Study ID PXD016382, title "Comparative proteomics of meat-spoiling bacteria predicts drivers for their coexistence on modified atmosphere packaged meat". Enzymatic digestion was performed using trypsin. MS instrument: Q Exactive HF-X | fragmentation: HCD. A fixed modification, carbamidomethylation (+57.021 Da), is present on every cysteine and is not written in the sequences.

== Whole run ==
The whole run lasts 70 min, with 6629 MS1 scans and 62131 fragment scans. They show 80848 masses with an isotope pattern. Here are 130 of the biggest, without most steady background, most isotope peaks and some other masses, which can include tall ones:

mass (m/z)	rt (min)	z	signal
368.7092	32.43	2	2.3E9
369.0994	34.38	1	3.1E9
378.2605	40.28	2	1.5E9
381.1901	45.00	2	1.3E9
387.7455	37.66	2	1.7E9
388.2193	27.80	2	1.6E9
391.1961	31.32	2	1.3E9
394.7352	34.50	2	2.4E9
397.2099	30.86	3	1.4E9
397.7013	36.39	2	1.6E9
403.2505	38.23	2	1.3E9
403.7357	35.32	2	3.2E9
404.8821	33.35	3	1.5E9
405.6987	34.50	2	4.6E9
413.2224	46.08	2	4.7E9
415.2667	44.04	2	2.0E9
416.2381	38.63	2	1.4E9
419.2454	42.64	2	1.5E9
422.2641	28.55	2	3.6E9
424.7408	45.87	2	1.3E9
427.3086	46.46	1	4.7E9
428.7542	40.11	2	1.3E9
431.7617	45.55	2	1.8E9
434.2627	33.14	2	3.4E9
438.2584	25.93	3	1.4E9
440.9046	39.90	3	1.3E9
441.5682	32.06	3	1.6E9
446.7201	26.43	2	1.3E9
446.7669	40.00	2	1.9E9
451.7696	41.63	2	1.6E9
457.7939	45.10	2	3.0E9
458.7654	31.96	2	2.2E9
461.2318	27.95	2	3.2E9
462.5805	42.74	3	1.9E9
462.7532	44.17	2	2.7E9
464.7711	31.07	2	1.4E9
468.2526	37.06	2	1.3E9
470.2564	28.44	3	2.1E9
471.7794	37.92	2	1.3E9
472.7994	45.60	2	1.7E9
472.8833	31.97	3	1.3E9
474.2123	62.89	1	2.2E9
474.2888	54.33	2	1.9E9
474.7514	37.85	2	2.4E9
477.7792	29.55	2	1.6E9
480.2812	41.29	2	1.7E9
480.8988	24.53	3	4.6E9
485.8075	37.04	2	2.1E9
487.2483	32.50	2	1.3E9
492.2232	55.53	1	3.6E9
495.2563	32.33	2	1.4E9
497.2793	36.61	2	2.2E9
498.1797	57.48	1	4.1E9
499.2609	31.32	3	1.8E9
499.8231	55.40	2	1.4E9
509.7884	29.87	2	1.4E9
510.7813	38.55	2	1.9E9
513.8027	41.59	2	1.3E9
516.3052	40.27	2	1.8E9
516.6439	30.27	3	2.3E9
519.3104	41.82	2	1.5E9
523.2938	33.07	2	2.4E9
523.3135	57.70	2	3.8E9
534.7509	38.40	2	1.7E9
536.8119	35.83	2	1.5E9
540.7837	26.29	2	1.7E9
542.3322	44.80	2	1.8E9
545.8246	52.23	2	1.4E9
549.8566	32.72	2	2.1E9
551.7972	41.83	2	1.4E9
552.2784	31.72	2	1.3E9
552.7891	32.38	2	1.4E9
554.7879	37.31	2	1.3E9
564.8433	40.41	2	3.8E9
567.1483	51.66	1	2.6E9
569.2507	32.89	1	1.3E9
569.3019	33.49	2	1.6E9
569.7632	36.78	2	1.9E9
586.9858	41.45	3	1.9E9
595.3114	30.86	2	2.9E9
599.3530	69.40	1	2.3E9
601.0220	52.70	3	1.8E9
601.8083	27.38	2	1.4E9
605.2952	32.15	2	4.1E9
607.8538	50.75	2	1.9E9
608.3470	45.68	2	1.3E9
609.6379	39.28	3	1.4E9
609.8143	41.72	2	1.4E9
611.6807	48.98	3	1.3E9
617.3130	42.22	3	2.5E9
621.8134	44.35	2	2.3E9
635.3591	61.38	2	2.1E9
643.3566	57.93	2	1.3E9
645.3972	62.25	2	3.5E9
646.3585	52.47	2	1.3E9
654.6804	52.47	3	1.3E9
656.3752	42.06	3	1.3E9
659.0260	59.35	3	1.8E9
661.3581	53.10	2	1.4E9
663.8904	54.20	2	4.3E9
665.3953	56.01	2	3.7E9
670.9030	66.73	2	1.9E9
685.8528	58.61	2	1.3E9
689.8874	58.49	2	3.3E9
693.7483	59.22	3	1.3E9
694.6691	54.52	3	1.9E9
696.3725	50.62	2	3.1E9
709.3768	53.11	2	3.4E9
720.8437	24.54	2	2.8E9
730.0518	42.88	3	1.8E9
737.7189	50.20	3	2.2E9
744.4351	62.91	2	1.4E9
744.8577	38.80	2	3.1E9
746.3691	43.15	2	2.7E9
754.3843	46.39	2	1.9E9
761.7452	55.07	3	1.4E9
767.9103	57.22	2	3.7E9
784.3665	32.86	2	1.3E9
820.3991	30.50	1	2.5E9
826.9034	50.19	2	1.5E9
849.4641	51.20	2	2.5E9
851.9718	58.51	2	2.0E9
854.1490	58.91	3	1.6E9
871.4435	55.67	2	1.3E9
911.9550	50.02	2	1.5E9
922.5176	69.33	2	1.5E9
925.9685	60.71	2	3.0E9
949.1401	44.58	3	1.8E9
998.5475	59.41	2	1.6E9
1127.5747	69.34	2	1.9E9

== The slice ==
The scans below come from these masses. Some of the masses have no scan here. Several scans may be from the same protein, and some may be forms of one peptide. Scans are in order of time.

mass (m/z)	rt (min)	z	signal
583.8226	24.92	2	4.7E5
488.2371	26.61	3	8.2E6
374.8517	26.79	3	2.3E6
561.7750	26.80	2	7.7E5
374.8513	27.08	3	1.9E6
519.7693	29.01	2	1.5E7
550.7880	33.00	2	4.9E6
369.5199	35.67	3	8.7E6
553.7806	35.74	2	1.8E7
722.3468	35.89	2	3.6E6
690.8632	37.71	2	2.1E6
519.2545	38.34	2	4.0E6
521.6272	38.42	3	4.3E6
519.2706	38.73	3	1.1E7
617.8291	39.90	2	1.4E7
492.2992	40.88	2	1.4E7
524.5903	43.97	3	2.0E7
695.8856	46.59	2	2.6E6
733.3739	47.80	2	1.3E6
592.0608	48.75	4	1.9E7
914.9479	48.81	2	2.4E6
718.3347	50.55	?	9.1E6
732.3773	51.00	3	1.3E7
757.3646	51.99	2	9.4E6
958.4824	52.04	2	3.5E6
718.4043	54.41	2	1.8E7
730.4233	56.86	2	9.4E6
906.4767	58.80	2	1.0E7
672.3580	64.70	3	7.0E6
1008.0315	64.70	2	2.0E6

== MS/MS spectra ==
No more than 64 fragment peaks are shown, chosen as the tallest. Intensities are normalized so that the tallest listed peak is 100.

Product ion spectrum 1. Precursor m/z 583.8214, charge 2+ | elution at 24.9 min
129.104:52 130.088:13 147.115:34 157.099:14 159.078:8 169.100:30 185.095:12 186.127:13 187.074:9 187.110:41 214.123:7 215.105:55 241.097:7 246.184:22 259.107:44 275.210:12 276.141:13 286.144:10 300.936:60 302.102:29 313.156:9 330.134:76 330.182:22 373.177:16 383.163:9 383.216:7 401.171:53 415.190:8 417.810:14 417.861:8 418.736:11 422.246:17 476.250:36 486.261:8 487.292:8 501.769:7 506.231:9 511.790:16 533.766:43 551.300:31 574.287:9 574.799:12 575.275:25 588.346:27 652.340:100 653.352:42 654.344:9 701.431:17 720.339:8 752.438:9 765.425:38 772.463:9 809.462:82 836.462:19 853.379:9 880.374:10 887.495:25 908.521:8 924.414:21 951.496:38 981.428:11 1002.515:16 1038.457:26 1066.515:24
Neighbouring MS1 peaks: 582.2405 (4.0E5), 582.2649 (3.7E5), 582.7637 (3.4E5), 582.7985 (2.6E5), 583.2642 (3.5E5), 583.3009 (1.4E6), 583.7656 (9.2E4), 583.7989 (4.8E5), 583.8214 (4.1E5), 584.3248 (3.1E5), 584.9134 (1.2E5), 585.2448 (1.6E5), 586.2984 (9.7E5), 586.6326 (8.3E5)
Possible sequences:
1) GSNVGVNYTKK	0.99
Ion assignments: 147.115 y1 | 275.210 y2 | 653.352 y5 | 752.438 y6 | 809.462 y7 | 908.521 y8 | 511.790 y9^2 | 259.107 b3 | 415.190 b5 | 129.104 y1-H2O | 130.088 y1-NH3 | 241.097 b3-H2O | 1002.515 b10-H2O | 574.799 prec-H2O^2
Probable co-eluting peptide: VDDAITEM[+15.9949]KK/2 at m/z 583.30, with 215.105 b2 | 330.134 b3 | 401.171 b4 | 422.246 y3 | 652.340 y5 | 765.425 y6 | 836.462 y7 | 951.496 y8 | 1066.515 y9

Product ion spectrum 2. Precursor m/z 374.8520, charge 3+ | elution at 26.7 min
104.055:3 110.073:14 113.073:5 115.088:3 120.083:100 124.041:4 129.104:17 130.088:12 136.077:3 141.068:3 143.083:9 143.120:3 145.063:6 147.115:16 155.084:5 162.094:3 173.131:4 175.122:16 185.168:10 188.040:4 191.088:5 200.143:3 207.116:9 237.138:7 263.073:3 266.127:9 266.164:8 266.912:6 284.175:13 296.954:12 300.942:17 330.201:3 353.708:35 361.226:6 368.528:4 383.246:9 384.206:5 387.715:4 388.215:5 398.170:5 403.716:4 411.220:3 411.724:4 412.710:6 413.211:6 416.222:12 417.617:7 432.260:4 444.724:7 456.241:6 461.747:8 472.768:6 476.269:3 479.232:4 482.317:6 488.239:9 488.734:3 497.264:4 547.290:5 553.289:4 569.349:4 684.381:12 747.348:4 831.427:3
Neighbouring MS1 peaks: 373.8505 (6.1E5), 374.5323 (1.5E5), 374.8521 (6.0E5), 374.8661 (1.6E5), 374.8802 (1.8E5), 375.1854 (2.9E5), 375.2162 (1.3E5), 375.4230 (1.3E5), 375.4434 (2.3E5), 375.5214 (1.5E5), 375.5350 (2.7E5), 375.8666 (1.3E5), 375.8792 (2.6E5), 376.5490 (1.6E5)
Possible sequences:
1) FSGM[+15.9949]DSVVHK	0.99
Ion assignments: 147.115 y1 | 284.175 y2 | 383.246 y3 | 482.317 y4 | 569.349 y5 | 684.381 y6 | 444.724 y8^2 | 488.239 y9^2 | 129.104 y1-H2O | 130.088 y1-NH3 | 266.164 y2-H2O | 456.241 y9-CH4SO^2 | 479.232 y9-H2O^2 | 207.116 a2 | 145.063 int. SG | 237.138 int. VH | 263.073 int. M[+15.9949]D | 104.055 imm M | 110.073 imm H | 120.083 imm F

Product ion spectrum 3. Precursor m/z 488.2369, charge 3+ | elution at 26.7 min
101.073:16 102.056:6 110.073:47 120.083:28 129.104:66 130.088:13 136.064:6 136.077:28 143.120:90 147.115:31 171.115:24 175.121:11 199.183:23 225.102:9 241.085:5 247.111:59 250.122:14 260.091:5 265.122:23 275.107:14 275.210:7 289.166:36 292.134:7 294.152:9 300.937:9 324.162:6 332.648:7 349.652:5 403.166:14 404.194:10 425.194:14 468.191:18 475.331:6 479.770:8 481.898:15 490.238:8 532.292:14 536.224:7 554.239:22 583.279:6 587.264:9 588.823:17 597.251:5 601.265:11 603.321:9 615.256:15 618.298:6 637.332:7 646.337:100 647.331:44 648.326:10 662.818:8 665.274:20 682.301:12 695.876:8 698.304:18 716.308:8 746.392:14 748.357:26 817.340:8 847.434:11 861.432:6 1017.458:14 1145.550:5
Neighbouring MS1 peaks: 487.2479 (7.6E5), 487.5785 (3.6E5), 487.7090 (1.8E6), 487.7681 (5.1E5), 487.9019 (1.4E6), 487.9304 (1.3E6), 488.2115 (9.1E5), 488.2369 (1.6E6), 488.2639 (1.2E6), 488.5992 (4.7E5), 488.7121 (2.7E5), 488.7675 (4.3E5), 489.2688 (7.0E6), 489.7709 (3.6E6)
Possible sequences:
1) HSGDAFTVDKDNR selected as M+1	0.99
Ion assignments: 175.121 y1 | 289.166 y2 | 404.194 y3 | 532.292 y4 | 324.162 y5^2 | 746.392 y6 | 847.434 y7 | 662.818 y12^2 | 225.102 b2 | 468.191 b5 | 615.256 b6 | 716.308 b7 | 587.264 b11^2 | 597.251 b6-H2O | 698.304 b7-H2O | 349.652 b7-H2O^2 | 481.898 prec-H2O^3 | 260.091 int. SGD | 110.073 imm H | 120.083 imm F

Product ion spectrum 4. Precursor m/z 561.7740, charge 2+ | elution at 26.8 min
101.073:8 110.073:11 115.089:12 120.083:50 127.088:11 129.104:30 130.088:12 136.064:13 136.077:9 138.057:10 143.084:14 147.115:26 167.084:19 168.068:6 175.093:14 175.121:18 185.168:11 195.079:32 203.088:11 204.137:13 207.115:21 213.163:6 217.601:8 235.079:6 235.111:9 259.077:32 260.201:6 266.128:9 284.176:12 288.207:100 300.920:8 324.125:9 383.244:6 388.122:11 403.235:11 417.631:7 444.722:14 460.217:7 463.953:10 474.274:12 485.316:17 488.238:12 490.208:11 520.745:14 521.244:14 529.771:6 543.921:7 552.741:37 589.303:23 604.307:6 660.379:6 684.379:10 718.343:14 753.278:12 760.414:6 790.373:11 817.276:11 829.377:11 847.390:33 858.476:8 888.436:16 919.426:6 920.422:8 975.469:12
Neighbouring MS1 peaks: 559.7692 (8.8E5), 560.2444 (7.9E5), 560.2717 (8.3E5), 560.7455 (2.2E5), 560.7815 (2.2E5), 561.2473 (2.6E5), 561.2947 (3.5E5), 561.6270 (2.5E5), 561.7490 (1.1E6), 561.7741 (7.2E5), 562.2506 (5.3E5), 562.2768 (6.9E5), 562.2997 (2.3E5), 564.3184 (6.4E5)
The same neutral mass as scan 2, at another charge and at about the same time. Recurring here: that scan's y1, y2, y3, y6, y8^2 and y9^2.
Possible sequences:
1) FSGM[+15.9949]DSVVHK	0.99
Ion assignments: 147.115 y1 | 284.176 y2 | 383.244 y3 | 684.379 y6 | 888.436 y8 | 444.722 y8^2 | 975.469 y9 | 488.238 y9^2 | 235.111 b2 | 129.104 y1-H2O | 130.088 y1-NH3 | 207.115 a2 | 529.771 prec-CH4SO^2 | 110.073 imm H | 120.083 imm F

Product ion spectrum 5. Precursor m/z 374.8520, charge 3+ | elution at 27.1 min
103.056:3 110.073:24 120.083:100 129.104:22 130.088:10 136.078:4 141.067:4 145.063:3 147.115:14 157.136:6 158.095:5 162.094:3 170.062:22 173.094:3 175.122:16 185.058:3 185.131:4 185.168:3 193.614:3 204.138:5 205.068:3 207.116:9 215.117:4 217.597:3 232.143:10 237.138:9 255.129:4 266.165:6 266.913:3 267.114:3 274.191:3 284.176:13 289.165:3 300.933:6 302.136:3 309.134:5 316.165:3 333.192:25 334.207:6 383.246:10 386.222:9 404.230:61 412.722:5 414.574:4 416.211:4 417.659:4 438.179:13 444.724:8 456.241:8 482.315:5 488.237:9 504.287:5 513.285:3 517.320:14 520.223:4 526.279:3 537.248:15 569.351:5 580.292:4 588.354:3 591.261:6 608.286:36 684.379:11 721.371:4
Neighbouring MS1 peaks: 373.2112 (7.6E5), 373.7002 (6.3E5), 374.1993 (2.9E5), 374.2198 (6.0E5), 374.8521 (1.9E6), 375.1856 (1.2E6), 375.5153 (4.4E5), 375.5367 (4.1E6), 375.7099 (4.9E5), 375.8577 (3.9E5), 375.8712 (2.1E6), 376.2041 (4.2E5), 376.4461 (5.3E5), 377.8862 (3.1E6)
Same precursor as scan 2 and at about the same time. Shared peaks include scan 2's y1, y2, y3, y4, y5, y6, y8^2 and y9^2.
Possible sequences:
1) FSGM[+15.9949]DSVVHK	0.99
Ion assignments: 147.115 y1 | 284.176 y2 | 383.246 y3 | 482.315 y4 | 569.351 y5 | 684.379 y6 | 416.211 y7^2 | 444.724 y8^2 | 488.237 y9^2 | 129.104 y1-H2O | 130.088 y1-NH3 | 266.165 y2-H2O | 412.722 y8-CH4SO^2 | 456.241 y9-CH4SO^2 | 207.116 a2 | 302.136 int. DSV | 110.073 imm H | 120.083 imm F
Probable co-eluting peptide: NGHEVAIATGR/3 at m/z 375.54, with 175.122 y1 | 232.143 y2 | 309.134 b3 | 333.192 y3 | 404.230 y4 | 438.179 b4 | 517.320 y5 | 537.248 b5 | 588.354 y6 | 608.286 b6 | 721.371 b7

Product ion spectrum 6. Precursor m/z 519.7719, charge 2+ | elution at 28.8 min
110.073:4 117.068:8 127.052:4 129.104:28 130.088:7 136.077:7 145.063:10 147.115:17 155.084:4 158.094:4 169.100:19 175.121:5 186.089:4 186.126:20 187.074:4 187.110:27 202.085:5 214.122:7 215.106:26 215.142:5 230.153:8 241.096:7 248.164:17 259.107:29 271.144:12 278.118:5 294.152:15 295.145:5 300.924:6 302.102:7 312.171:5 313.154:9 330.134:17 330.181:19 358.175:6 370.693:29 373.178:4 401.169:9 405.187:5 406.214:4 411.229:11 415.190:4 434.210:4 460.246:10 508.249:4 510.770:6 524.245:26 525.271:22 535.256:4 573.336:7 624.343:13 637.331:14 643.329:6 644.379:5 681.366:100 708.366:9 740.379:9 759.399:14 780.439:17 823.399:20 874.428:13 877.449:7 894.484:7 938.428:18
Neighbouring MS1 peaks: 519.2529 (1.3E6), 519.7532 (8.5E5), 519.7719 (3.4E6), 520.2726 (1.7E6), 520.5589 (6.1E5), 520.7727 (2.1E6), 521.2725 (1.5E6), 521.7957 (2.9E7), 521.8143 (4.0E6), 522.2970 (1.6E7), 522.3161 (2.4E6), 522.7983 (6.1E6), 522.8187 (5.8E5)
Against scan 1, the neutral mass is about 128.10 Da lighter. Recurring here: scan 1's b3 and y1. Shifted by that mass: scan 1's y6 to 624.343 (y5 here), y7 to 681.366 (y6 here), y8 to 780.439 (y7 here).
Possible sequences:
1) GSNVGVNYTK	0.99
Ion assignments: 147.115 y1 | 248.164 y2 | 411.229 y3 | 525.271 y4 | 624.343 y5 | 681.366 y6 | 780.439 y7 | 894.484 y8 | 145.063 b2 | 259.107 b3 | 358.175 b4 | 129.104 y1-H2O | 130.088 y1-NH3 | 230.153 y2-H2O | 508.249 y4-NH3 | 877.449 y8-NH3 | 127.052 b2-H2O | 241.096 b3-H2O | 117.068 a2 | 330.181 a4 | 510.770 prec-H2O^2 | 271.144 int. NVG | 434.210 int. GVNY | 136.077 imm Y
Probable co-eluting peptide: VDDAITEM[+15.9949]K/2 at m/z 519.25, with 215.106 b2 | 294.152 y2 | 330.134 b3 | 401.169 b4 | 524.245 y4 | 637.331 y5 | 708.366 y6 | 823.399 y7 | 938.428 y8

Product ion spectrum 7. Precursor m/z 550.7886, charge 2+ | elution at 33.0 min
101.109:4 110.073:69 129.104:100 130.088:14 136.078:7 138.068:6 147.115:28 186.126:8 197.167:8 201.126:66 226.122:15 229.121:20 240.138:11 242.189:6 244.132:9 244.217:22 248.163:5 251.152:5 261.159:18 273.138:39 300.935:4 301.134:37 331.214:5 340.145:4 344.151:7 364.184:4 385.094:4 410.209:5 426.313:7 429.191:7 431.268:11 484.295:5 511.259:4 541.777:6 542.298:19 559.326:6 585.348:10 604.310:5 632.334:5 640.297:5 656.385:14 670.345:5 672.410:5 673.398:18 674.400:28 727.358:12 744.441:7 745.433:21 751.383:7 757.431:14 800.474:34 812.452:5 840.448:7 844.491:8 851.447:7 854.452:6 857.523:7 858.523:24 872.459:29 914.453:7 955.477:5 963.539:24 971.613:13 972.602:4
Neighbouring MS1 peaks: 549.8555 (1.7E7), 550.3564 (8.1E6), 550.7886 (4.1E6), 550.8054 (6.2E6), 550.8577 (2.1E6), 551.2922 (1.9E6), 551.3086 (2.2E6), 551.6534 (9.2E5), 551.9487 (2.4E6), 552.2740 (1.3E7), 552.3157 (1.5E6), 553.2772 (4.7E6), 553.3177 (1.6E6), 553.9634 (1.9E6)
Possible sequences:
1) DLDTATSHLK	0.99
Ion assignments: 147.115 y1 | 484.295 y4 | 585.348 y5 | 656.385 y6 | 757.431 y7 | 872.459 y8 | 229.121 b2 | 344.151 b3 | 129.104 y1-H2O | 130.088 y1-NH3 | 242.189 y2-H2O | 854.452 y8-H2O | 201.126 a2 | 101.109 imm K | 110.073 imm H
Probable co-eluting peptide: HYGALQGLNK/2 at m/z 550.80, with 261.159 y2 | 301.134 b2 | 431.268 y4 | 559.326 y5 | 670.345 b6 | 672.410 y6 | 727.358 b7 | 800.474 y8 | 840.448 b8 | 963.539 y9

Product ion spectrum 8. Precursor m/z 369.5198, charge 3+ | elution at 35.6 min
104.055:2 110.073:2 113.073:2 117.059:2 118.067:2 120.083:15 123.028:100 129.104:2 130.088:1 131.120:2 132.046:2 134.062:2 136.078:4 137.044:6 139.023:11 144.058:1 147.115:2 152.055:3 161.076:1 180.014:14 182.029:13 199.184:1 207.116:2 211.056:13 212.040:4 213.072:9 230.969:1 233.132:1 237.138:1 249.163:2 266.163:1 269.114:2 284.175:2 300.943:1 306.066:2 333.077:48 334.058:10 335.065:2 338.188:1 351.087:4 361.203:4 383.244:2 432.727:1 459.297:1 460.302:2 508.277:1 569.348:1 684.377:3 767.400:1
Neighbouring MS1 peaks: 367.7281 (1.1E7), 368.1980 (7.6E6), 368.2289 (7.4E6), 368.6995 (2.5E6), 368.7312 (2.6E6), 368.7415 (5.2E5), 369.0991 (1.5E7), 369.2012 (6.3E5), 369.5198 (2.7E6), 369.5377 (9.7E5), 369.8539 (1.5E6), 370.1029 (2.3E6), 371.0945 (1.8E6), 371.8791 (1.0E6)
Relative to scan 4, this peptide measures about 16.00 Da lighter. Recurring here: scan 4's y1, y2, y3 and y6.
Possible sequences:
1) FSGMDSVVHK	0.90
Ion assignments: 147.115 y1 | 284.175 y2 | 383.244 y3 | 569.348 y5 | 684.377 y6 | 129.104 y1-H2O | 130.088 y1-NH3 | 266.163 y2-H2O | 207.116 a2 | 104.055 imm M | 110.073 imm H | 120.083 imm F

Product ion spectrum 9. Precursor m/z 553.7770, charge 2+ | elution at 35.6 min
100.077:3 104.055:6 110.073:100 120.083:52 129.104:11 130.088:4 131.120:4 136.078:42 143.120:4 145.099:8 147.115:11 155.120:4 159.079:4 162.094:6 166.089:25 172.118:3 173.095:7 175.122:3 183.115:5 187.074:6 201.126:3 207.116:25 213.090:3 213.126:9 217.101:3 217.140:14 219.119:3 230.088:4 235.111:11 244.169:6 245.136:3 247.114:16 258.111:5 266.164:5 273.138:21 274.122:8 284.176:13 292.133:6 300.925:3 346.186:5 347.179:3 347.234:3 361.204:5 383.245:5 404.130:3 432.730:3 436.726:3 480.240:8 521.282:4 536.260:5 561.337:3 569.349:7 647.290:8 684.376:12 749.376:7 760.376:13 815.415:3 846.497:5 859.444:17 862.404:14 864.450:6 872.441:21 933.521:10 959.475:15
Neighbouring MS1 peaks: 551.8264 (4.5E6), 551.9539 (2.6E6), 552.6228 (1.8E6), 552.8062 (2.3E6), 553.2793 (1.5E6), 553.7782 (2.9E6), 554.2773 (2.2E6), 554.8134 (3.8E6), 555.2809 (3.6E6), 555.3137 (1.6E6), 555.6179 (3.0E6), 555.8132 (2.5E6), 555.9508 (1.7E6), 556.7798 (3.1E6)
Same neutral mass as scan 8, in a different charge state and at about the same time. Shared peaks include scan 8's y1, y2, y3, y5 and y6.
Possible sequences:
1) FSGMDSVVHK	0.99
Ion assignments: 147.115 y1 | 284.176 y2 | 383.245 y3 | 569.349 y5 | 684.376 y6 | 815.415 y7 | 872.441 y8 | 436.726 y8^2 | 959.475 y9 | 480.240 y9^2 | 235.111 b2 | 292.133 b3 | 129.104 y1-H2O | 130.088 y1-NH3 | 266.164 y2-H2O | 217.101 b2-H2O | 274.122 b3-H2O | 207.116 a2 | 104.055 imm M | 110.073 imm H | 120.083 imm F
Probable co-eluting peptide: VM[+15.9949]VICENPK/2 at m/z 553.28, with 244.169 y2 | 247.114 b2 | 346.186 b3 | 647.290 y5 | 760.376 y6 | 859.444 y7

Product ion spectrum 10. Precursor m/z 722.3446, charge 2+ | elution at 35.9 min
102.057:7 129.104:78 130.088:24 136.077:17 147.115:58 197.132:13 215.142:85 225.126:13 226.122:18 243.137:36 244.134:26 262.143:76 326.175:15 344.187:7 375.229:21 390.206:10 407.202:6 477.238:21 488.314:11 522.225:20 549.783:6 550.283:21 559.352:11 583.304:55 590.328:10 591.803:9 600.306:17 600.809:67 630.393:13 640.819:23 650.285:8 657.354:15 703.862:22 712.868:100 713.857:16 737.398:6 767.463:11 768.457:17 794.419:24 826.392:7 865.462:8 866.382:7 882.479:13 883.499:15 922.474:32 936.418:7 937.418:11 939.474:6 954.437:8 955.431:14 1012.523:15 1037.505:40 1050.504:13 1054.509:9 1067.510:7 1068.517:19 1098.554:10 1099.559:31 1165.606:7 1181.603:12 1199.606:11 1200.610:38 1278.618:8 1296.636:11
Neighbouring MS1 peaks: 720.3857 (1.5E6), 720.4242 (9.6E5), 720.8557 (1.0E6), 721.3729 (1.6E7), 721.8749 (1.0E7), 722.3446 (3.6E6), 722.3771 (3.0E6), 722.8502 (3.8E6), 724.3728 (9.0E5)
Possible sequences:
1) YDKDGAGFLSNEK	0.90
Ion assignments: 147.115 y1 | 390.206 y3 | 477.238 y4 | 590.328 y5 | 737.398 y6 | 794.419 y7 | 865.462 y8 | 922.474 y9 | 1037.505 y10 | 1165.606 y11 | 583.304 y11^2 | 640.819 y12^2 | 407.202 b3 | 522.225 b4 | 650.285 b6 | 1054.509 b10 | 129.104 y1-H2O | 130.088 y1-NH3 | 102.057 imm E | 136.077 imm Y
Probable co-eluting peptide: ELTSEDHAALIDK/2 at m/z 721.37, with 243.137 b2 | 262.143 y2 | 344.187 b3 | 375.229 y3 | 488.314 y4 | 559.352 y5 | 630.393 y6 | 882.479 y8 | 954.437 b9 | 1067.510 b10 | 1098.554 y10 | 1199.606 y11

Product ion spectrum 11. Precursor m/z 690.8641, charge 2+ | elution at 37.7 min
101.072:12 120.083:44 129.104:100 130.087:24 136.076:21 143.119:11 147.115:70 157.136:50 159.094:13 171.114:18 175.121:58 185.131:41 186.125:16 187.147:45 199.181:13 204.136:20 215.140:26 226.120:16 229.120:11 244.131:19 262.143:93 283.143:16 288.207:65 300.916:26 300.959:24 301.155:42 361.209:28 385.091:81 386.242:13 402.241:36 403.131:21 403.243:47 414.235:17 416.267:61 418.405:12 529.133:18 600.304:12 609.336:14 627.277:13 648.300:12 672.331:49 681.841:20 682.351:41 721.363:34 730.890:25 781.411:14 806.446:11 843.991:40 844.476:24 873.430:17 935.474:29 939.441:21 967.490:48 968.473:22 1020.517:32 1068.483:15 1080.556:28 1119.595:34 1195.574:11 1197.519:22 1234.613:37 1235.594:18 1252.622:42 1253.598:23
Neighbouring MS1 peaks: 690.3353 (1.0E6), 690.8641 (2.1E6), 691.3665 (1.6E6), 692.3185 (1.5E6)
Possible sequences:
1) KGDIGEATTFVDK	0.99
Ion assignments: 147.115 y1 | 262.143 y2 | 361.209 y3 | 609.336 y5 | 781.411 y7 | 967.490 y9 | 1080.556 y10 | 1195.574 y11 | 1252.622 y12 | 186.125 b2 | 301.155 b3 | 414.235 b4 | 600.304 b6 | 873.430 b9 | 1020.517 b10 | 1119.595 b11 | 1234.613 b12 | 129.104 y1-H2O | 130.087 y1-NH3 | 244.131 y2-H2O | 1235.594 y12-NH3 | 283.143 b3-H2O | 386.242 a4 | 681.841 prec-H2O^2 | 682.351 prec-NH3^2 | 120.083 imm F

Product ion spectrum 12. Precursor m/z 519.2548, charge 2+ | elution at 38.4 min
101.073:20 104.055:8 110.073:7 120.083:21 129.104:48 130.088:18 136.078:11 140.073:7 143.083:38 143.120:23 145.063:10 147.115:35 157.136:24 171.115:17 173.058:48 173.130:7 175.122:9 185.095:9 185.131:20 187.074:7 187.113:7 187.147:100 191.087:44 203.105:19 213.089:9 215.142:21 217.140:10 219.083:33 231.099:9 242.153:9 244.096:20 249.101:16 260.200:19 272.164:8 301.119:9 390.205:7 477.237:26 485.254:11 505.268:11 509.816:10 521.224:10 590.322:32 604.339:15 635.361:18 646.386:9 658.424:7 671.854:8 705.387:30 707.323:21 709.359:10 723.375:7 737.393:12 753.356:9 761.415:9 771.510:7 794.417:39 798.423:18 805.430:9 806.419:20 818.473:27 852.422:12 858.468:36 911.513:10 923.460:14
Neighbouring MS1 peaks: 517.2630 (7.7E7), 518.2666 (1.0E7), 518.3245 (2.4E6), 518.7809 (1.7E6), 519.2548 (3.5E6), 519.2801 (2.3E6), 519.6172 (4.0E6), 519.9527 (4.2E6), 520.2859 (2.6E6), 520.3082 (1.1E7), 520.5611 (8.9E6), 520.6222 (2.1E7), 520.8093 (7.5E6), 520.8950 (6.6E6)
Relative to scan 10, this peptide measures about 406.18 Da lighter. Recurring here: scan 10's y1, y3, y4, y5, y6 and y7.
Possible sequences:
1) DGAGFLSNEK	0.99
Ion assignments: 147.115 y1 | 390.205 y3 | 477.237 y4 | 590.322 y5 | 737.393 y6 | 794.417 y7 | 173.058 b2 | 244.096 b3 | 301.119 b4 | 129.104 y1-H2O | 130.088 y1-NH3 | 145.063 a2 | 120.083 imm F

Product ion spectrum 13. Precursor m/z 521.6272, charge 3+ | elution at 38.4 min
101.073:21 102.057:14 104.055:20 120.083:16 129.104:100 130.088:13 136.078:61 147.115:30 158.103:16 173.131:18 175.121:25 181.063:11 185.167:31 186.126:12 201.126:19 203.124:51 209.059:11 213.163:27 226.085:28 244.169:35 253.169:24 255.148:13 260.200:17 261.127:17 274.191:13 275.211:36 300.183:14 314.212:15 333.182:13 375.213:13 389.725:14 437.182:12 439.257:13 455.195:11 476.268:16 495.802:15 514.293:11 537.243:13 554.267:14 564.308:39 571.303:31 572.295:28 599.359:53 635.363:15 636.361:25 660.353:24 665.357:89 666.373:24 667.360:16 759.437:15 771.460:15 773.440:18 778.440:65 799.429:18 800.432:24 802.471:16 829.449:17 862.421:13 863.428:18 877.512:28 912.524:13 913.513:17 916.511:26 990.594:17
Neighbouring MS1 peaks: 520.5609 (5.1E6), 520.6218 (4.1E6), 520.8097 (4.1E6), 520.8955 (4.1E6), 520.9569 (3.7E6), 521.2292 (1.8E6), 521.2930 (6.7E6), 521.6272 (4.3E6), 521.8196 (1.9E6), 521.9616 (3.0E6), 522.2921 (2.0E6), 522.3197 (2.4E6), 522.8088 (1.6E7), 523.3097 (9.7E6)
Possible sequences:
1) ENQTVLVITSSDKK selected as M+1	0.99
Ion assignments: 147.115 y1 | 275.211 y2 | 564.308 y5 | 665.357 y6 | 333.182 y6^2 | 778.440 y7 | 389.725 y7^2 | 877.512 y8 | 439.257 y8^2 | 990.594 y9 | 495.802 y9^2 | 129.104 y1-H2O | 130.088 y1-NH3 | 226.085 b2-H2O | 455.195 b4-H2O | 554.267 b5-H2O | 102.057 a1 | 314.212 int. TVL | 101.073 imm Q

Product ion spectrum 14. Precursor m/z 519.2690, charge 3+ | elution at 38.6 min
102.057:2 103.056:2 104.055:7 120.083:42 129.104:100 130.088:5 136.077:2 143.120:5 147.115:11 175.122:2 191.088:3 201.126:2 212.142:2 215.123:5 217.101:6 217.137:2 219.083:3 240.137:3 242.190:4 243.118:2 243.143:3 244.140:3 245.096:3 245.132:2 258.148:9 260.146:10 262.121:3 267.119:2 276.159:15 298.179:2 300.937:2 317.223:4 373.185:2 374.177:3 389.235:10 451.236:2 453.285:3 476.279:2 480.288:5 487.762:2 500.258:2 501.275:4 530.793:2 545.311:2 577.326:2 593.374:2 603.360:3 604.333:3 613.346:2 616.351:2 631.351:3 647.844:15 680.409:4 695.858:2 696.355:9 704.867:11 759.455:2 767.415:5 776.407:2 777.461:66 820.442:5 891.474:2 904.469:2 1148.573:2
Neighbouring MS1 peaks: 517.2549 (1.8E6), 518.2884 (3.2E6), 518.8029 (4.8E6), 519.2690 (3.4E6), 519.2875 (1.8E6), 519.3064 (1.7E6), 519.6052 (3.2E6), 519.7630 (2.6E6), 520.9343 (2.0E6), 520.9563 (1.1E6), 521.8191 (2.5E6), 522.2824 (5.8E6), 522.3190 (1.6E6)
Possible sequences:
1) FNSFRPTETSLEK	0.99
Ion assignments: 147.115 y1 | 276.159 y2 | 476.279 y4 | 577.326 y5 | 904.469 y8 | 530.793 y9^2 | 604.333 y10^2 | 647.844 y11^2 | 704.867 y12^2 | 262.121 b2 | 129.104 y1-H2O | 130.088 y1-NH3 | 258.148 y2-H2O | 695.858 y12-H2O^2 | 696.355 y12-NH3^2 | 245.096 b2-NH3 | 102.057 imm E | 120.083 imm F
Probable co-eluting peptide: MKPSIYGLK/2 at m/z 518.80, with 260.146 b2 | 317.223 y3 | 480.288 y4 | 593.374 y5 | 680.409 y6 | 777.461 y7

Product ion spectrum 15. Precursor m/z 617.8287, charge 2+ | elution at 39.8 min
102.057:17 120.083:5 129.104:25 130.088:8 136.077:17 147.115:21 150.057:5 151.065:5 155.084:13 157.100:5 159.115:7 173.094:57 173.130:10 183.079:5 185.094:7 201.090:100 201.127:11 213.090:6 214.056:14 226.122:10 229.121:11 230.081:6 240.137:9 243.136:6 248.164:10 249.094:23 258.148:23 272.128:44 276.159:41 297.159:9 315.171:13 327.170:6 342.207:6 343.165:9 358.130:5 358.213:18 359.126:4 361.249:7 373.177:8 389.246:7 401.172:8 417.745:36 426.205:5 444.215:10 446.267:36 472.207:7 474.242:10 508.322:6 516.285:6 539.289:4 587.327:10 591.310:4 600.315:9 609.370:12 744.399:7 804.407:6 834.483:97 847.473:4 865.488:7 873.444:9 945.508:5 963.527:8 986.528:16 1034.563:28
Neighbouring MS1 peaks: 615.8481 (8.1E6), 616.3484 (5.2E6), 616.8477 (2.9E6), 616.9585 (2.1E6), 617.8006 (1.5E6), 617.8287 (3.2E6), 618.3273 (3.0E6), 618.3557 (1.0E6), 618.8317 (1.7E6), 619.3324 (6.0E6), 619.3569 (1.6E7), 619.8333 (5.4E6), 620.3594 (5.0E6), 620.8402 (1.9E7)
Possible sequences:
1) AEAEPQTFITK	0.99
Ion assignments: 147.115 y1 | 248.164 y2 | 361.249 y3 | 508.322 y4 | 609.370 y5 | 834.483 y7 | 417.745 y7^2 | 963.527 y8 | 1034.563 y9 | 201.090 b2 | 272.128 b3 | 401.172 b4 | 129.104 y1-H2O | 130.088 y1-NH3 | 945.508 y8-H2O | 183.079 b2-H2O | 173.094 a2 | 373.177 a4 | 226.122 int. PQ | 327.170 int. PQT | 426.205 int. AEPQ | 474.242 int. PQTF | 587.327 int. PQTFI | 102.057 imm E | 120.083 imm F

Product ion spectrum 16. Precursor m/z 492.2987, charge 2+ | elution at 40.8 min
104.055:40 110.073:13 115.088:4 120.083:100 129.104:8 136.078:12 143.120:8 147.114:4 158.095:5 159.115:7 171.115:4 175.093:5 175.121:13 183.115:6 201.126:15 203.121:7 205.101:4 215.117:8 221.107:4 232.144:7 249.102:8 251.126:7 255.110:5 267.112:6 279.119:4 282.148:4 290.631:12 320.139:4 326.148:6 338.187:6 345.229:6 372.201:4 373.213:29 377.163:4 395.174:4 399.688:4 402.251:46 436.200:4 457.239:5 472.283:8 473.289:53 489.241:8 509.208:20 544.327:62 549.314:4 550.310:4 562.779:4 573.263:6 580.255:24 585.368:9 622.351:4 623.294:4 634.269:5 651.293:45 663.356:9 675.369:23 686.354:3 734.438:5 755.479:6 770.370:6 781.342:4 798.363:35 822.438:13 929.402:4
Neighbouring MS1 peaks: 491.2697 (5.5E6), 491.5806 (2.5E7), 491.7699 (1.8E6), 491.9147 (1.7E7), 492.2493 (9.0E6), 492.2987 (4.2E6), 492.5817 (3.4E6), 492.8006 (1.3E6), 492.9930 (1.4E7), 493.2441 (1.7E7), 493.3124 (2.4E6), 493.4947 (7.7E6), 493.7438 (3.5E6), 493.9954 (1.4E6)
Possible sequences:
1) EVAVIVPEK	0.90
Ion assignments: 147.114 y1 | 373.213 y3 | 472.283 y4 | 585.368 y5 | 755.479 y7 | 129.104 y1-H2O | 282.148 b3-H2O | 201.126 a2
Probable co-eluting peptide: HEQNAAFMAAGIGR/3 at m/z 491.58, with 175.121 y1 | 232.144 y2 | 267.112 b2 | 345.229 y3 | 395.174 b3 | 402.251 y4 | 473.289 y5 | 544.327 y6 | 580.255 b5 | 651.293 b6 | 675.369 y7 | 798.363 b7 | 822.438 y8 | 929.402 b8

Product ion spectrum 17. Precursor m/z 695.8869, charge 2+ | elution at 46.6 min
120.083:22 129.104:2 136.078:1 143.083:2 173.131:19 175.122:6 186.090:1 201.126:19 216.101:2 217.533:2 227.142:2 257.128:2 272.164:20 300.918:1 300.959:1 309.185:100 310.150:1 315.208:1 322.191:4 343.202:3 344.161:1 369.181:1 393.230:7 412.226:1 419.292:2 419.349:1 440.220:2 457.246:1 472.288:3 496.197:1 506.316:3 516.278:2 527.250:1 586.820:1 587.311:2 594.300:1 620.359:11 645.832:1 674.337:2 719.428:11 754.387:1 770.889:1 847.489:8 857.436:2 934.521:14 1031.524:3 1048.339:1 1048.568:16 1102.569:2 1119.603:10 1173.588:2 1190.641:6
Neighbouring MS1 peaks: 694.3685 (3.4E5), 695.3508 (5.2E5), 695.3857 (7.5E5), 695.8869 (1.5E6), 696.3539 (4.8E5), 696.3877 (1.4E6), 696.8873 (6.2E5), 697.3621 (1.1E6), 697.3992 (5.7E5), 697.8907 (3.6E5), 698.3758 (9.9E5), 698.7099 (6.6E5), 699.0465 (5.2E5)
Possible sequences:
1) SLAANSQVNLAFR	0.99
Ion assignments: 175.122 y1 | 322.191 y2 | 393.230 y3 | 506.316 y4 | 620.359 y5 | 719.428 y6 | 847.489 y7 | 934.521 y8 | 1048.568 y9 | 1119.603 y10 | 1190.641 y11 | 201.126 b2 | 272.164 b3 | 343.202 b4 | 457.246 b5 | 516.278 y9-NH3^2 | 1102.569 y10-NH3 | 586.820 y11-H2O^2 | 587.311 y11-NH3^2 | 440.220 b5-NH3 | 527.250 b6-NH3 | 754.387 b8-NH3 | 173.131 a2 | 315.208 a4 | 143.083 int. AA | 186.090 int. AN | 216.101 int. SQ | 257.128 int. AAN | 344.161 int. AANS | 120.083 imm F

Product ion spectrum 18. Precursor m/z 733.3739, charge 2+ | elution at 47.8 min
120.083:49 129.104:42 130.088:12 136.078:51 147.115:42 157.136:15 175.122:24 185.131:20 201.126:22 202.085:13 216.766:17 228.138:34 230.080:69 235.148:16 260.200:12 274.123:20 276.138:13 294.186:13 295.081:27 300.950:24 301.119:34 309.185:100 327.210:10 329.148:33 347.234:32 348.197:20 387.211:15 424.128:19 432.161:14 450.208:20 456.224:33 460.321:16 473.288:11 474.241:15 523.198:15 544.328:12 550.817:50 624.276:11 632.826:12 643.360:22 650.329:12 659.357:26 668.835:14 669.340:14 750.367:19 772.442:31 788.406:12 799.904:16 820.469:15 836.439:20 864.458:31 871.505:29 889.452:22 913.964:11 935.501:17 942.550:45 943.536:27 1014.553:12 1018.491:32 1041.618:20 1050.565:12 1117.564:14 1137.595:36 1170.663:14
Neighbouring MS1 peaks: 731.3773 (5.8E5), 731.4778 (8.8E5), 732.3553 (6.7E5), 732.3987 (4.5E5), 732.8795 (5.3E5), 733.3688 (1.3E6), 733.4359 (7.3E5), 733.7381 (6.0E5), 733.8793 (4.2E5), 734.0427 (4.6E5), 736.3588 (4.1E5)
Possible sequences:
1) NDVSSVTLSIN[+0.9840]GMK	0.95
Ion assignments: 147.115 y1 | 450.208 y4 | 650.329 y6 | 864.458 y8 | 1050.565 y10 | 1137.595 y11 | 230.080 b2 | 329.148 b3 | 129.104 y1-H2O | 130.088 y1-NH3 | 202.085 a2

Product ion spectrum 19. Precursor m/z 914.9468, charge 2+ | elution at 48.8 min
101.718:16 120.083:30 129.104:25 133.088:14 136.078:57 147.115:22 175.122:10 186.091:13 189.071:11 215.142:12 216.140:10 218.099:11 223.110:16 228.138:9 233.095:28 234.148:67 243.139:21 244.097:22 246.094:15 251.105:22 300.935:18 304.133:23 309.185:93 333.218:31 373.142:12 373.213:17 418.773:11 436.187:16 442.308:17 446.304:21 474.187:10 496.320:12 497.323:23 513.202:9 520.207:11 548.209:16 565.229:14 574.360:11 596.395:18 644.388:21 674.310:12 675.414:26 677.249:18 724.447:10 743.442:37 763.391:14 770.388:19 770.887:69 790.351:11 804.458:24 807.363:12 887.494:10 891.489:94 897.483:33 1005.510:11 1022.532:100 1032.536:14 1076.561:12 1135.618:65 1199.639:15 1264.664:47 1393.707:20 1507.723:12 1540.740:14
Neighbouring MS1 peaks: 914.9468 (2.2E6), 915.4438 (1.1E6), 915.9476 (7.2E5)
Possible sequences:
1) YSANEELMSETQLVSK	0.99
Ion assignments: 147.115 y1 | 234.148 y2 | 333.218 y3 | 446.304 y4 | 574.360 y5 | 675.414 y6 | 804.458 y7 | 891.489 y8 | 1022.532 y9 | 1135.618 y10 | 1264.664 y11 | 1393.707 y12 | 251.105 b2 | 436.187 b4 | 565.229 b5 | 807.363 b7 | 129.104 y1-H2O | 216.140 y2-H2O | 1005.510 y9-NH3 | 233.095 b2-H2O | 304.133 b3-H2O | 548.209 b5-NH3 | 677.249 b6-NH3 | 223.110 a2 | 186.091 int. AN | 215.142 int. EL-CO | 243.139 int. EL | 244.097 int. NE | 373.142 int. NEE | 136.078 imm Y

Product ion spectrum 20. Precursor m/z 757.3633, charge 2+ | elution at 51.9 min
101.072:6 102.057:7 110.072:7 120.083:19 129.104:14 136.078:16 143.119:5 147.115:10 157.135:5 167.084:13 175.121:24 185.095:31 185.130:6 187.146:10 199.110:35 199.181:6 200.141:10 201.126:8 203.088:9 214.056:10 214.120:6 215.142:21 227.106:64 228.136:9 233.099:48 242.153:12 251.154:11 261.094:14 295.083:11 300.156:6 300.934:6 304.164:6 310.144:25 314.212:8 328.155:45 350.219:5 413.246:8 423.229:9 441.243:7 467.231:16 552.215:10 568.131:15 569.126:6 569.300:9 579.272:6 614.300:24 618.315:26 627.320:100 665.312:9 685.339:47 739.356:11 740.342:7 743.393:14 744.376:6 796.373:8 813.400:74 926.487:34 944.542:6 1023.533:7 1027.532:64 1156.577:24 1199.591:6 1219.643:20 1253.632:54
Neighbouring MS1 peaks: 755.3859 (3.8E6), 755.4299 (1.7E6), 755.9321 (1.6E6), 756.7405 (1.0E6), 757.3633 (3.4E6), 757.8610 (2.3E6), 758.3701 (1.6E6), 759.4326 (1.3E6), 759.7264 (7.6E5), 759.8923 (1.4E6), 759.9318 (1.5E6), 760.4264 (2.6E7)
Possible sequences:
1) EMPETIQAFYER	0.99
Ion assignments: 175.121 y1 | 304.164 y2 | 467.231 y3 | 614.300 y4 | 685.339 y5 | 813.400 y6 | 926.487 y7 | 1027.532 y8 | 1156.577 y9 | 1253.632 y10 | 627.320 y10^2 | 261.094 b2 | 796.373 y6-NH3 | 618.315 y10-H2O^2 | 102.057 a1 | 233.099 a2 | 187.146 int. TI-CO | 199.110 int. PE-CO | 215.142 int. TI | 227.106 int. PE | 242.153 int. IQ | 310.144 int. PET-H2O | 328.155 int. PET | 441.243 int. PETI | 569.300 int. PETIQ | 101.072 imm Q | 120.083 imm F | 136.078 imm Y

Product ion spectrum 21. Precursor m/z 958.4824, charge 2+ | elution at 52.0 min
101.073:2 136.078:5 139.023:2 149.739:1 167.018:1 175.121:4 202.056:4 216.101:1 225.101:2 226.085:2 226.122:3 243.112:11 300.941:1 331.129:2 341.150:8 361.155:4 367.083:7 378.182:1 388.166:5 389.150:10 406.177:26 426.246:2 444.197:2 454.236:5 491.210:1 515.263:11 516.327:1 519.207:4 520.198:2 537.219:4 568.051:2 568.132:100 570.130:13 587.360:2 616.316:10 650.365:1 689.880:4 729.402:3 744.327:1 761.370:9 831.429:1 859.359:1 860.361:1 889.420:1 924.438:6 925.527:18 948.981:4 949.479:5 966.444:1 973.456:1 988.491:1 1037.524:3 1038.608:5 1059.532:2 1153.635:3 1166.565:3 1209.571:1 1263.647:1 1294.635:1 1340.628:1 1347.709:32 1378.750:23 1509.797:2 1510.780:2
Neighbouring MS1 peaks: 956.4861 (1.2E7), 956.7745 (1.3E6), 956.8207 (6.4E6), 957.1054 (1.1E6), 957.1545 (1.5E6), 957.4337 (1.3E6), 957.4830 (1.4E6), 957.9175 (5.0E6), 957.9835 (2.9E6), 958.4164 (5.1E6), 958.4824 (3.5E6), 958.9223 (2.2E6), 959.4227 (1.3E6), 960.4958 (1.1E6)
Possible sequences: none found

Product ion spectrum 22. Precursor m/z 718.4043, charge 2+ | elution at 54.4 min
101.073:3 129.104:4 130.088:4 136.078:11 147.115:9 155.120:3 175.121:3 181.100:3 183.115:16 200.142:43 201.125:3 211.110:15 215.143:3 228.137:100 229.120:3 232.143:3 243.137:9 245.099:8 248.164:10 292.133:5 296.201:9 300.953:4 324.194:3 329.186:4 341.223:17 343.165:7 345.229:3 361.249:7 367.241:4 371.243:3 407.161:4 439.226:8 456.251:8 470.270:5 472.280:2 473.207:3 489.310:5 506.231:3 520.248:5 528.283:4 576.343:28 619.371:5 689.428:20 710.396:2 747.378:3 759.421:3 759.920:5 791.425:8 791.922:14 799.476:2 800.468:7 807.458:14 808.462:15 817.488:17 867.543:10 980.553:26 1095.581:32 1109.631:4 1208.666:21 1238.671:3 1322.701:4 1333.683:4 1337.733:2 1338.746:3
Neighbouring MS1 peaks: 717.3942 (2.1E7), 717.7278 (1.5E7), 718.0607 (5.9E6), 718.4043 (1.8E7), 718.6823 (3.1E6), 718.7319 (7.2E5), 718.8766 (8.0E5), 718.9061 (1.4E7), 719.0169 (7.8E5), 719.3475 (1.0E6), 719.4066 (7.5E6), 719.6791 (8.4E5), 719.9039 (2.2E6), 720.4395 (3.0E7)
Possible sequences:
1) LNLDYQISQLTK	0.99
Ion assignments: 147.115 y1 | 248.164 y2 | 361.249 y3 | 489.310 y4 | 576.343 y5 | 689.428 y6 | 817.488 y7 | 980.553 y8 | 1095.581 y9 | 1208.666 y10 | 1322.701 y11 | 228.137 b2 | 341.223 b3 | 456.251 b4 | 747.378 b6 | 129.104 y1-H2O | 130.088 y1-NH3 | 472.280 y4-NH3 | 799.476 y7-H2O | 800.468 y7-NH3 | 211.110 b2-NH3 | 324.194 b3-NH3 | 439.226 b4-NH3 | 200.142 a2 | 183.115 int. IS-H2O | 201.125 int. IS | 215.143 int. LT | 229.120 int. LD | 292.133 int. YQ | 329.186 int. QIS | 343.165 int. NLD | 407.161 int. DYQ | 506.231 int. NLDY | 520.248 int. LDYQ | 101.073 imm Q | 136.078 imm Y

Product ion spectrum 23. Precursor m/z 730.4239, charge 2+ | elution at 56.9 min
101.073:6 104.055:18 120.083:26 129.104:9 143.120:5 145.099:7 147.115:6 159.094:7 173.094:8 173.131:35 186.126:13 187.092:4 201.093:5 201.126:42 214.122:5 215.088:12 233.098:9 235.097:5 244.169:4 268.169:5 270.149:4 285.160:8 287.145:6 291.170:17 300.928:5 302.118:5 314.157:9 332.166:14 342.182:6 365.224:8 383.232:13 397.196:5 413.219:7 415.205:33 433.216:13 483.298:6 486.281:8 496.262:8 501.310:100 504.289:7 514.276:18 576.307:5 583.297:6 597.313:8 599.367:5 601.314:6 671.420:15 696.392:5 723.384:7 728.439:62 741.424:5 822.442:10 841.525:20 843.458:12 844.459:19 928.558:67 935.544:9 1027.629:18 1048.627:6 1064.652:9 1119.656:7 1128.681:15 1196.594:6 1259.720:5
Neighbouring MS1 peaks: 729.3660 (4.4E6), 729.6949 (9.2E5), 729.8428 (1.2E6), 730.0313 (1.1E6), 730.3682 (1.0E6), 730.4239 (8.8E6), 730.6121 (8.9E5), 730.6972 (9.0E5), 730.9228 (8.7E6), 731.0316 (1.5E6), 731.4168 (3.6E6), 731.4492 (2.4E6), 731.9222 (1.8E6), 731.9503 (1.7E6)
Possible sequences:
1) SLMTVSIGGIPIGSK	0.99
Ion assignments: 147.115 y1 | 291.170 y3 | 501.310 y5 | 671.420 y7 | 728.439 y8 | 841.525 y9 | 928.558 y10 | 1027.629 y11 | 1128.681 y12 | 1259.720 y13 | 201.126 b2 | 332.166 b3 | 433.216 b4 | 129.104 y1-H2O | 483.298 y5-H2O | 314.157 b3-H2O | 415.205 b4-H2O | 514.276 b5-H2O | 601.314 b6-H2O | 173.131 a2 | 215.088 int. MT-H2O | 233.098 int. MT | 268.169 int. GIP | 104.055 imm M
Probable co-eluting peptide: NVQALIVFGETAAK/2 at m/z 730.92, with 214.122 b2 | 342.182 b3 | 413.219 b4 | 576.307 y6 | 822.442 y8 | 1119.656 y11

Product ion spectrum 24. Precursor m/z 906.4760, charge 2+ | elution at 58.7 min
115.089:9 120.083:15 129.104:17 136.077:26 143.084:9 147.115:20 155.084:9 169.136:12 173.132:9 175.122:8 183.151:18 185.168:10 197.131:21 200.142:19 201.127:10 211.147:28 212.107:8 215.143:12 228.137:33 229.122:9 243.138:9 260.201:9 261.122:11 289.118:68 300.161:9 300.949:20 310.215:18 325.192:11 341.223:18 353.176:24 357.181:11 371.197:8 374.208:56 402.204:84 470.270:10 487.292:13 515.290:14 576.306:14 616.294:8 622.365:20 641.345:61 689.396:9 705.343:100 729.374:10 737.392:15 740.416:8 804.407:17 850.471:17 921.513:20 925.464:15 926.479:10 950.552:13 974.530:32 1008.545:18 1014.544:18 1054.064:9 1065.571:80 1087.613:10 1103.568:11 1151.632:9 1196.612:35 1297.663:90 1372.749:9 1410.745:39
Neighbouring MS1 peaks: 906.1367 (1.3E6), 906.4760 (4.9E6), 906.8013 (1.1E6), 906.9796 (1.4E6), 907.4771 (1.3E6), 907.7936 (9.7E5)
Possible sequences:
1) SSNIITMGSALDNTFIK	0.99
Ion assignments: 147.115 y1 | 260.201 y2 | 622.365 y5 | 737.392 y6 | 850.471 y7 | 921.513 y8 | 1008.545 y9 | 1065.571 y10 | 1196.612 y11 | 1297.663 y12 | 1410.745 y13 | 289.118 b3 | 402.204 b4 | 515.290 b5 | 804.407 b8 | 129.104 y1-H2O | 729.374 b7-H2O | 261.122 a3 | 374.208 a4 | 487.292 a5 | 197.131 int. IT-H2O | 200.142 int. NI-CO | 201.127 int. LD-CO | 215.143 int. IT | 228.137 int. NI | 229.122 int. LD | 300.161 int. ALD | 341.223 int. NII | 120.083 imm F
Probable co-eluting peptide: KMNITYETNGSLNYIGEVIGETAAK/3 at m/z 906.13, with 576.306 y6 | 689.396 y7 | 974.530 y10 | 1087.613 y11

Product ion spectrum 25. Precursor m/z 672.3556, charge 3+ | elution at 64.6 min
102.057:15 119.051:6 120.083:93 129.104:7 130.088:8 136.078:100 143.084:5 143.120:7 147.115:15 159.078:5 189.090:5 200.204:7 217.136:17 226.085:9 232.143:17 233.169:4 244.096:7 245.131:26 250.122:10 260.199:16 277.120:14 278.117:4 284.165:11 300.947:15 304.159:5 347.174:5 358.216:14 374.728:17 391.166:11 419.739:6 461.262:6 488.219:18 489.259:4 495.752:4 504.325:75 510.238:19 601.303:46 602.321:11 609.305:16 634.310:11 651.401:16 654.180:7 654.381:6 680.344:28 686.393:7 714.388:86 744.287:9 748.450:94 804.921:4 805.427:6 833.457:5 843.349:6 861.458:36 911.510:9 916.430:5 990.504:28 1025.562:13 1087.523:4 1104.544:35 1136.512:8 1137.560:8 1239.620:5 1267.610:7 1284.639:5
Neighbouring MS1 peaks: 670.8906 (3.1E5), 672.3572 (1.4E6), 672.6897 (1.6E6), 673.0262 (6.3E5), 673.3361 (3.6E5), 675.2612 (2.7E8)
Possible sequences:
1) DRTDLLFENYPFPFLK	0.99
Ion assignments: 147.115 y1 | 260.199 y2 | 504.325 y4 | 651.401 y5 | 748.450 y6 | 374.728 y6^2 | 911.510 y7 | 1025.562 y8 | 488.219 b4 | 601.303 b5 | 714.388 b6 | 861.458 b7 | 990.504 b8 | 495.752 b8^2 | 1104.544 b9 | 1267.610 b10 | 634.310 b10^2 | 129.104 y1-H2O | 130.088 y1-NH3 | 1284.639 y10-NH3 | 1087.523 b9-NH3 | 686.393 a6 | 1239.620 a10 | 217.136 int. PF-CO | 226.085 int. EN-H2O | 244.096 int. EN | 245.131 int. PF | 250.122 int. NY-CO | 277.120 int. FE | 278.117 int. NY | 358.216 int. PFL | 391.166 int. FEN | 489.259 int. PFPF | 102.057 imm E | 120.083 imm F | 136.078 imm Y

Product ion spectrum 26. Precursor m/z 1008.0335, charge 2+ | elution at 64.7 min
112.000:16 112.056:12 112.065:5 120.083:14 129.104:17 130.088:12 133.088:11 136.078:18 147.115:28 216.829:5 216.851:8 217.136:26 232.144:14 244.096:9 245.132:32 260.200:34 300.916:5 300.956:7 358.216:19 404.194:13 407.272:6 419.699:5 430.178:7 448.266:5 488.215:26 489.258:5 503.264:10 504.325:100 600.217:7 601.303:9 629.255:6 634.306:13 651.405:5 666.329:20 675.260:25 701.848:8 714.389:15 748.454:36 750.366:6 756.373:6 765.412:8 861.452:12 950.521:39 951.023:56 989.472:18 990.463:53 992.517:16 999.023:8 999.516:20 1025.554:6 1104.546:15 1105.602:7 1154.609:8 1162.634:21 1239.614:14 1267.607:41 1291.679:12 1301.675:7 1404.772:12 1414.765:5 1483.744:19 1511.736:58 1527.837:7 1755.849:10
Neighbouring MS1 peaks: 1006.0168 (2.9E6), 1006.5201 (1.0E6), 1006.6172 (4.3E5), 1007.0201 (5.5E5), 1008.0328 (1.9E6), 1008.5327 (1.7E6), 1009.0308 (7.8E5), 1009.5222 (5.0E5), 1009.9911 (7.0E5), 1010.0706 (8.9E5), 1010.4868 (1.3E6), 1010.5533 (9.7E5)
The same neutral mass as scan 25, at another charge and at about the same time. The peaks in common include scan 25's b10, b10^2, y1, y2, y4, y5, y6 and y8.
Possible sequences:
1) DRTDLLFENYPFPFLK	0.99
Ion assignments: 147.115 y1 | 260.200 y2 | 407.272 y3 | 504.325 y4 | 651.405 y5 | 748.454 y6 | 1025.554 y8 | 1154.609 y9 | 1301.675 y10 | 1414.765 y11 | 1527.837 y12 | 950.521 y15^2 | 488.215 b4 | 601.303 b5 | 714.389 b6 | 861.452 b7 | 1104.546 b9 | 1267.607 b10 | 634.306 b10^2 | 1511.736 b12 | 756.373 b12^2 | 1755.849 b14 | 129.104 y1-H2O | 130.088 y1-NH3 | 1239.614 a10 | 1483.744 a12 | 999.023 prec-H2O^2 | 999.516 prec-NH3^2 | 217.136 int. PF-CO | 244.096 int. EN | 245.132 int. PF | 358.216 int. PFL | 489.258 int. PFPF | 120.083 imm F | 136.078 imm Y | 951.023 y15^2 M+1

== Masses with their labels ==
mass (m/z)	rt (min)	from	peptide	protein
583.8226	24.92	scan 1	GSNVGVNYTKK	Cellulose biosynthesis cyclic di-GMP-binding regulatory protein BcsB (A0AAW9K010)
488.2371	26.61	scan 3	HSGDAFTVDKDNR selected as M+1	Cellulose biosynthesis cyclic di-GMP-binding regulatory protein BcsB (A0AAW9K010)
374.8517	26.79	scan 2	FSGM[+15.9949]DSVVHK	Cellulose biosynthesis cyclic di-GMP-binding regulatory protein BcsB (A0AAW9K010)
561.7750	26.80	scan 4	FSGM[+15.9949]DSVVHK	Cellulose biosynthesis cyclic di-GMP-binding regulatory protein BcsB (A0AAW9K010)
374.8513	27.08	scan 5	FSGM[+15.9949]DSVVHK	Cellulose biosynthesis cyclic di-GMP-binding regulatory protein BcsB (A0AAW9K010)
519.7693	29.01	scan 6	GSNVGVNYTK	Cellulose biosynthesis cyclic di-GMP-binding regulatory protein BcsB (A0AAW9K010)
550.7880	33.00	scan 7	DLDTATSHLK	Cellulose biosynthesis cyclic di-GMP-binding regulatory protein BcsB (A0AAW9K010)
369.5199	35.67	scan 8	FSGMDSVVHK	Cellulose biosynthesis cyclic di-GMP-binding regulatory protein BcsB (A0AAW9K010)
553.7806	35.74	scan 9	FSGMDSVVHK	Cellulose biosynthesis cyclic di-GMP-binding regulatory protein BcsB (A0AAW9K010)
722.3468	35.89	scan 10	YDKDGAGFLSNEK	Cellulose biosynthesis cyclic di-GMP-binding regulatory protein BcsB (A0AAW9K010)
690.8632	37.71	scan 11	KGDIGEATTFVDK	Cellulose biosynthesis cyclic di-GMP-binding regulatory protein BcsB (A0AAW9K010)
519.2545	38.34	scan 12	DGAGFLSNEK	Cellulose biosynthesis cyclic di-GMP-binding regulatory protein BcsB (A0AAW9K010)
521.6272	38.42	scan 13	ENQTVLVITSSDKK selected as M+1	Cellulose biosynthesis cyclic di-GMP-binding regulatory protein BcsB (A0AAW9K010)
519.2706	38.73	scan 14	FNSFRPTETSLEK	Cellulose biosynthesis cyclic di-GMP-binding regulatory protein BcsB (A0AAW9K010)
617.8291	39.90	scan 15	AEAEPQTFITK	Cellulose biosynthesis cyclic di-GMP-binding regulatory protein BcsB (A0AAW9K010)
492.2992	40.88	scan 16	EVAVIVPEK	Cellulose biosynthesis cyclic di-GMP-binding regulatory protein BcsB (A0AAW9K010)
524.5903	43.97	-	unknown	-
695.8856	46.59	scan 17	SLAANSQVNLAFR	Cellulose biosynthesis cyclic di-GMP-binding regulatory protein BcsB (A0AAW9K010)
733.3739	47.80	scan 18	NDVSSVTLSIN[+0.9840]GMK	Cellulose biosynthesis cyclic di-GMP-binding regulatory protein BcsB (A0AAW9K010)
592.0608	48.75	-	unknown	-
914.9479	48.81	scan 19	YSANEELMSETQLVSK	Cellulose biosynthesis cyclic di-GMP-binding regulatory protein BcsB (A0AAW9K010)
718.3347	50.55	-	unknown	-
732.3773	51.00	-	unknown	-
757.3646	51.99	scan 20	EMPETIQAFYER	Cellulose biosynthesis cyclic di-GMP-binding regulatory protein BcsB (A0AAW9K010)
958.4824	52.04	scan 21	unknown	-
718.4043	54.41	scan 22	LNLDYQISQLTK	Cellulose biosynthesis cyclic di-GMP-binding regulatory protein BcsB (A0AAW9K010)
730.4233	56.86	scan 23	SLMTVSIGGIPIGSK	Cellulose biosynthesis cyclic di-GMP-binding regulatory protein BcsB (A0AAW9K010)
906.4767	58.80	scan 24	SSNIITMGSALDNTFIK	Cellulose biosynthesis cyclic di-GMP-binding regulatory protein BcsB (A0AAW9K010)
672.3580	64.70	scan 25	DRTDLLFENYPFPFLK	Cellulose biosynthesis cyclic di-GMP-binding regulatory protein BcsB (A0AAW9K010)
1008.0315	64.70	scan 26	DRTDLLFENYPFPFLK	Cellulose biosynthesis cyclic di-GMP-binding regulatory protein BcsB (A0AAW9K010)

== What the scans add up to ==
- Scans 1, 2, 3, 4, 5, 6, 7, 8, 9, 10, 11, 12, 13, 14, 15, 16, 17, 18, 19, 20, 22, 23, 24, 25 and 26: 20 peptides of Cellulose biosynthesis cyclic di-GMP-binding regulatory protein BcsB (RAK27_11115, A0AAW9K010). These scans cover residues 25-35, 67-105, 154-195, 272-285, 293-308, 313-322, 355-367, 377-391, 456-471, 526-542, 552-564, 618-630 and 639-651 of its 693 residues.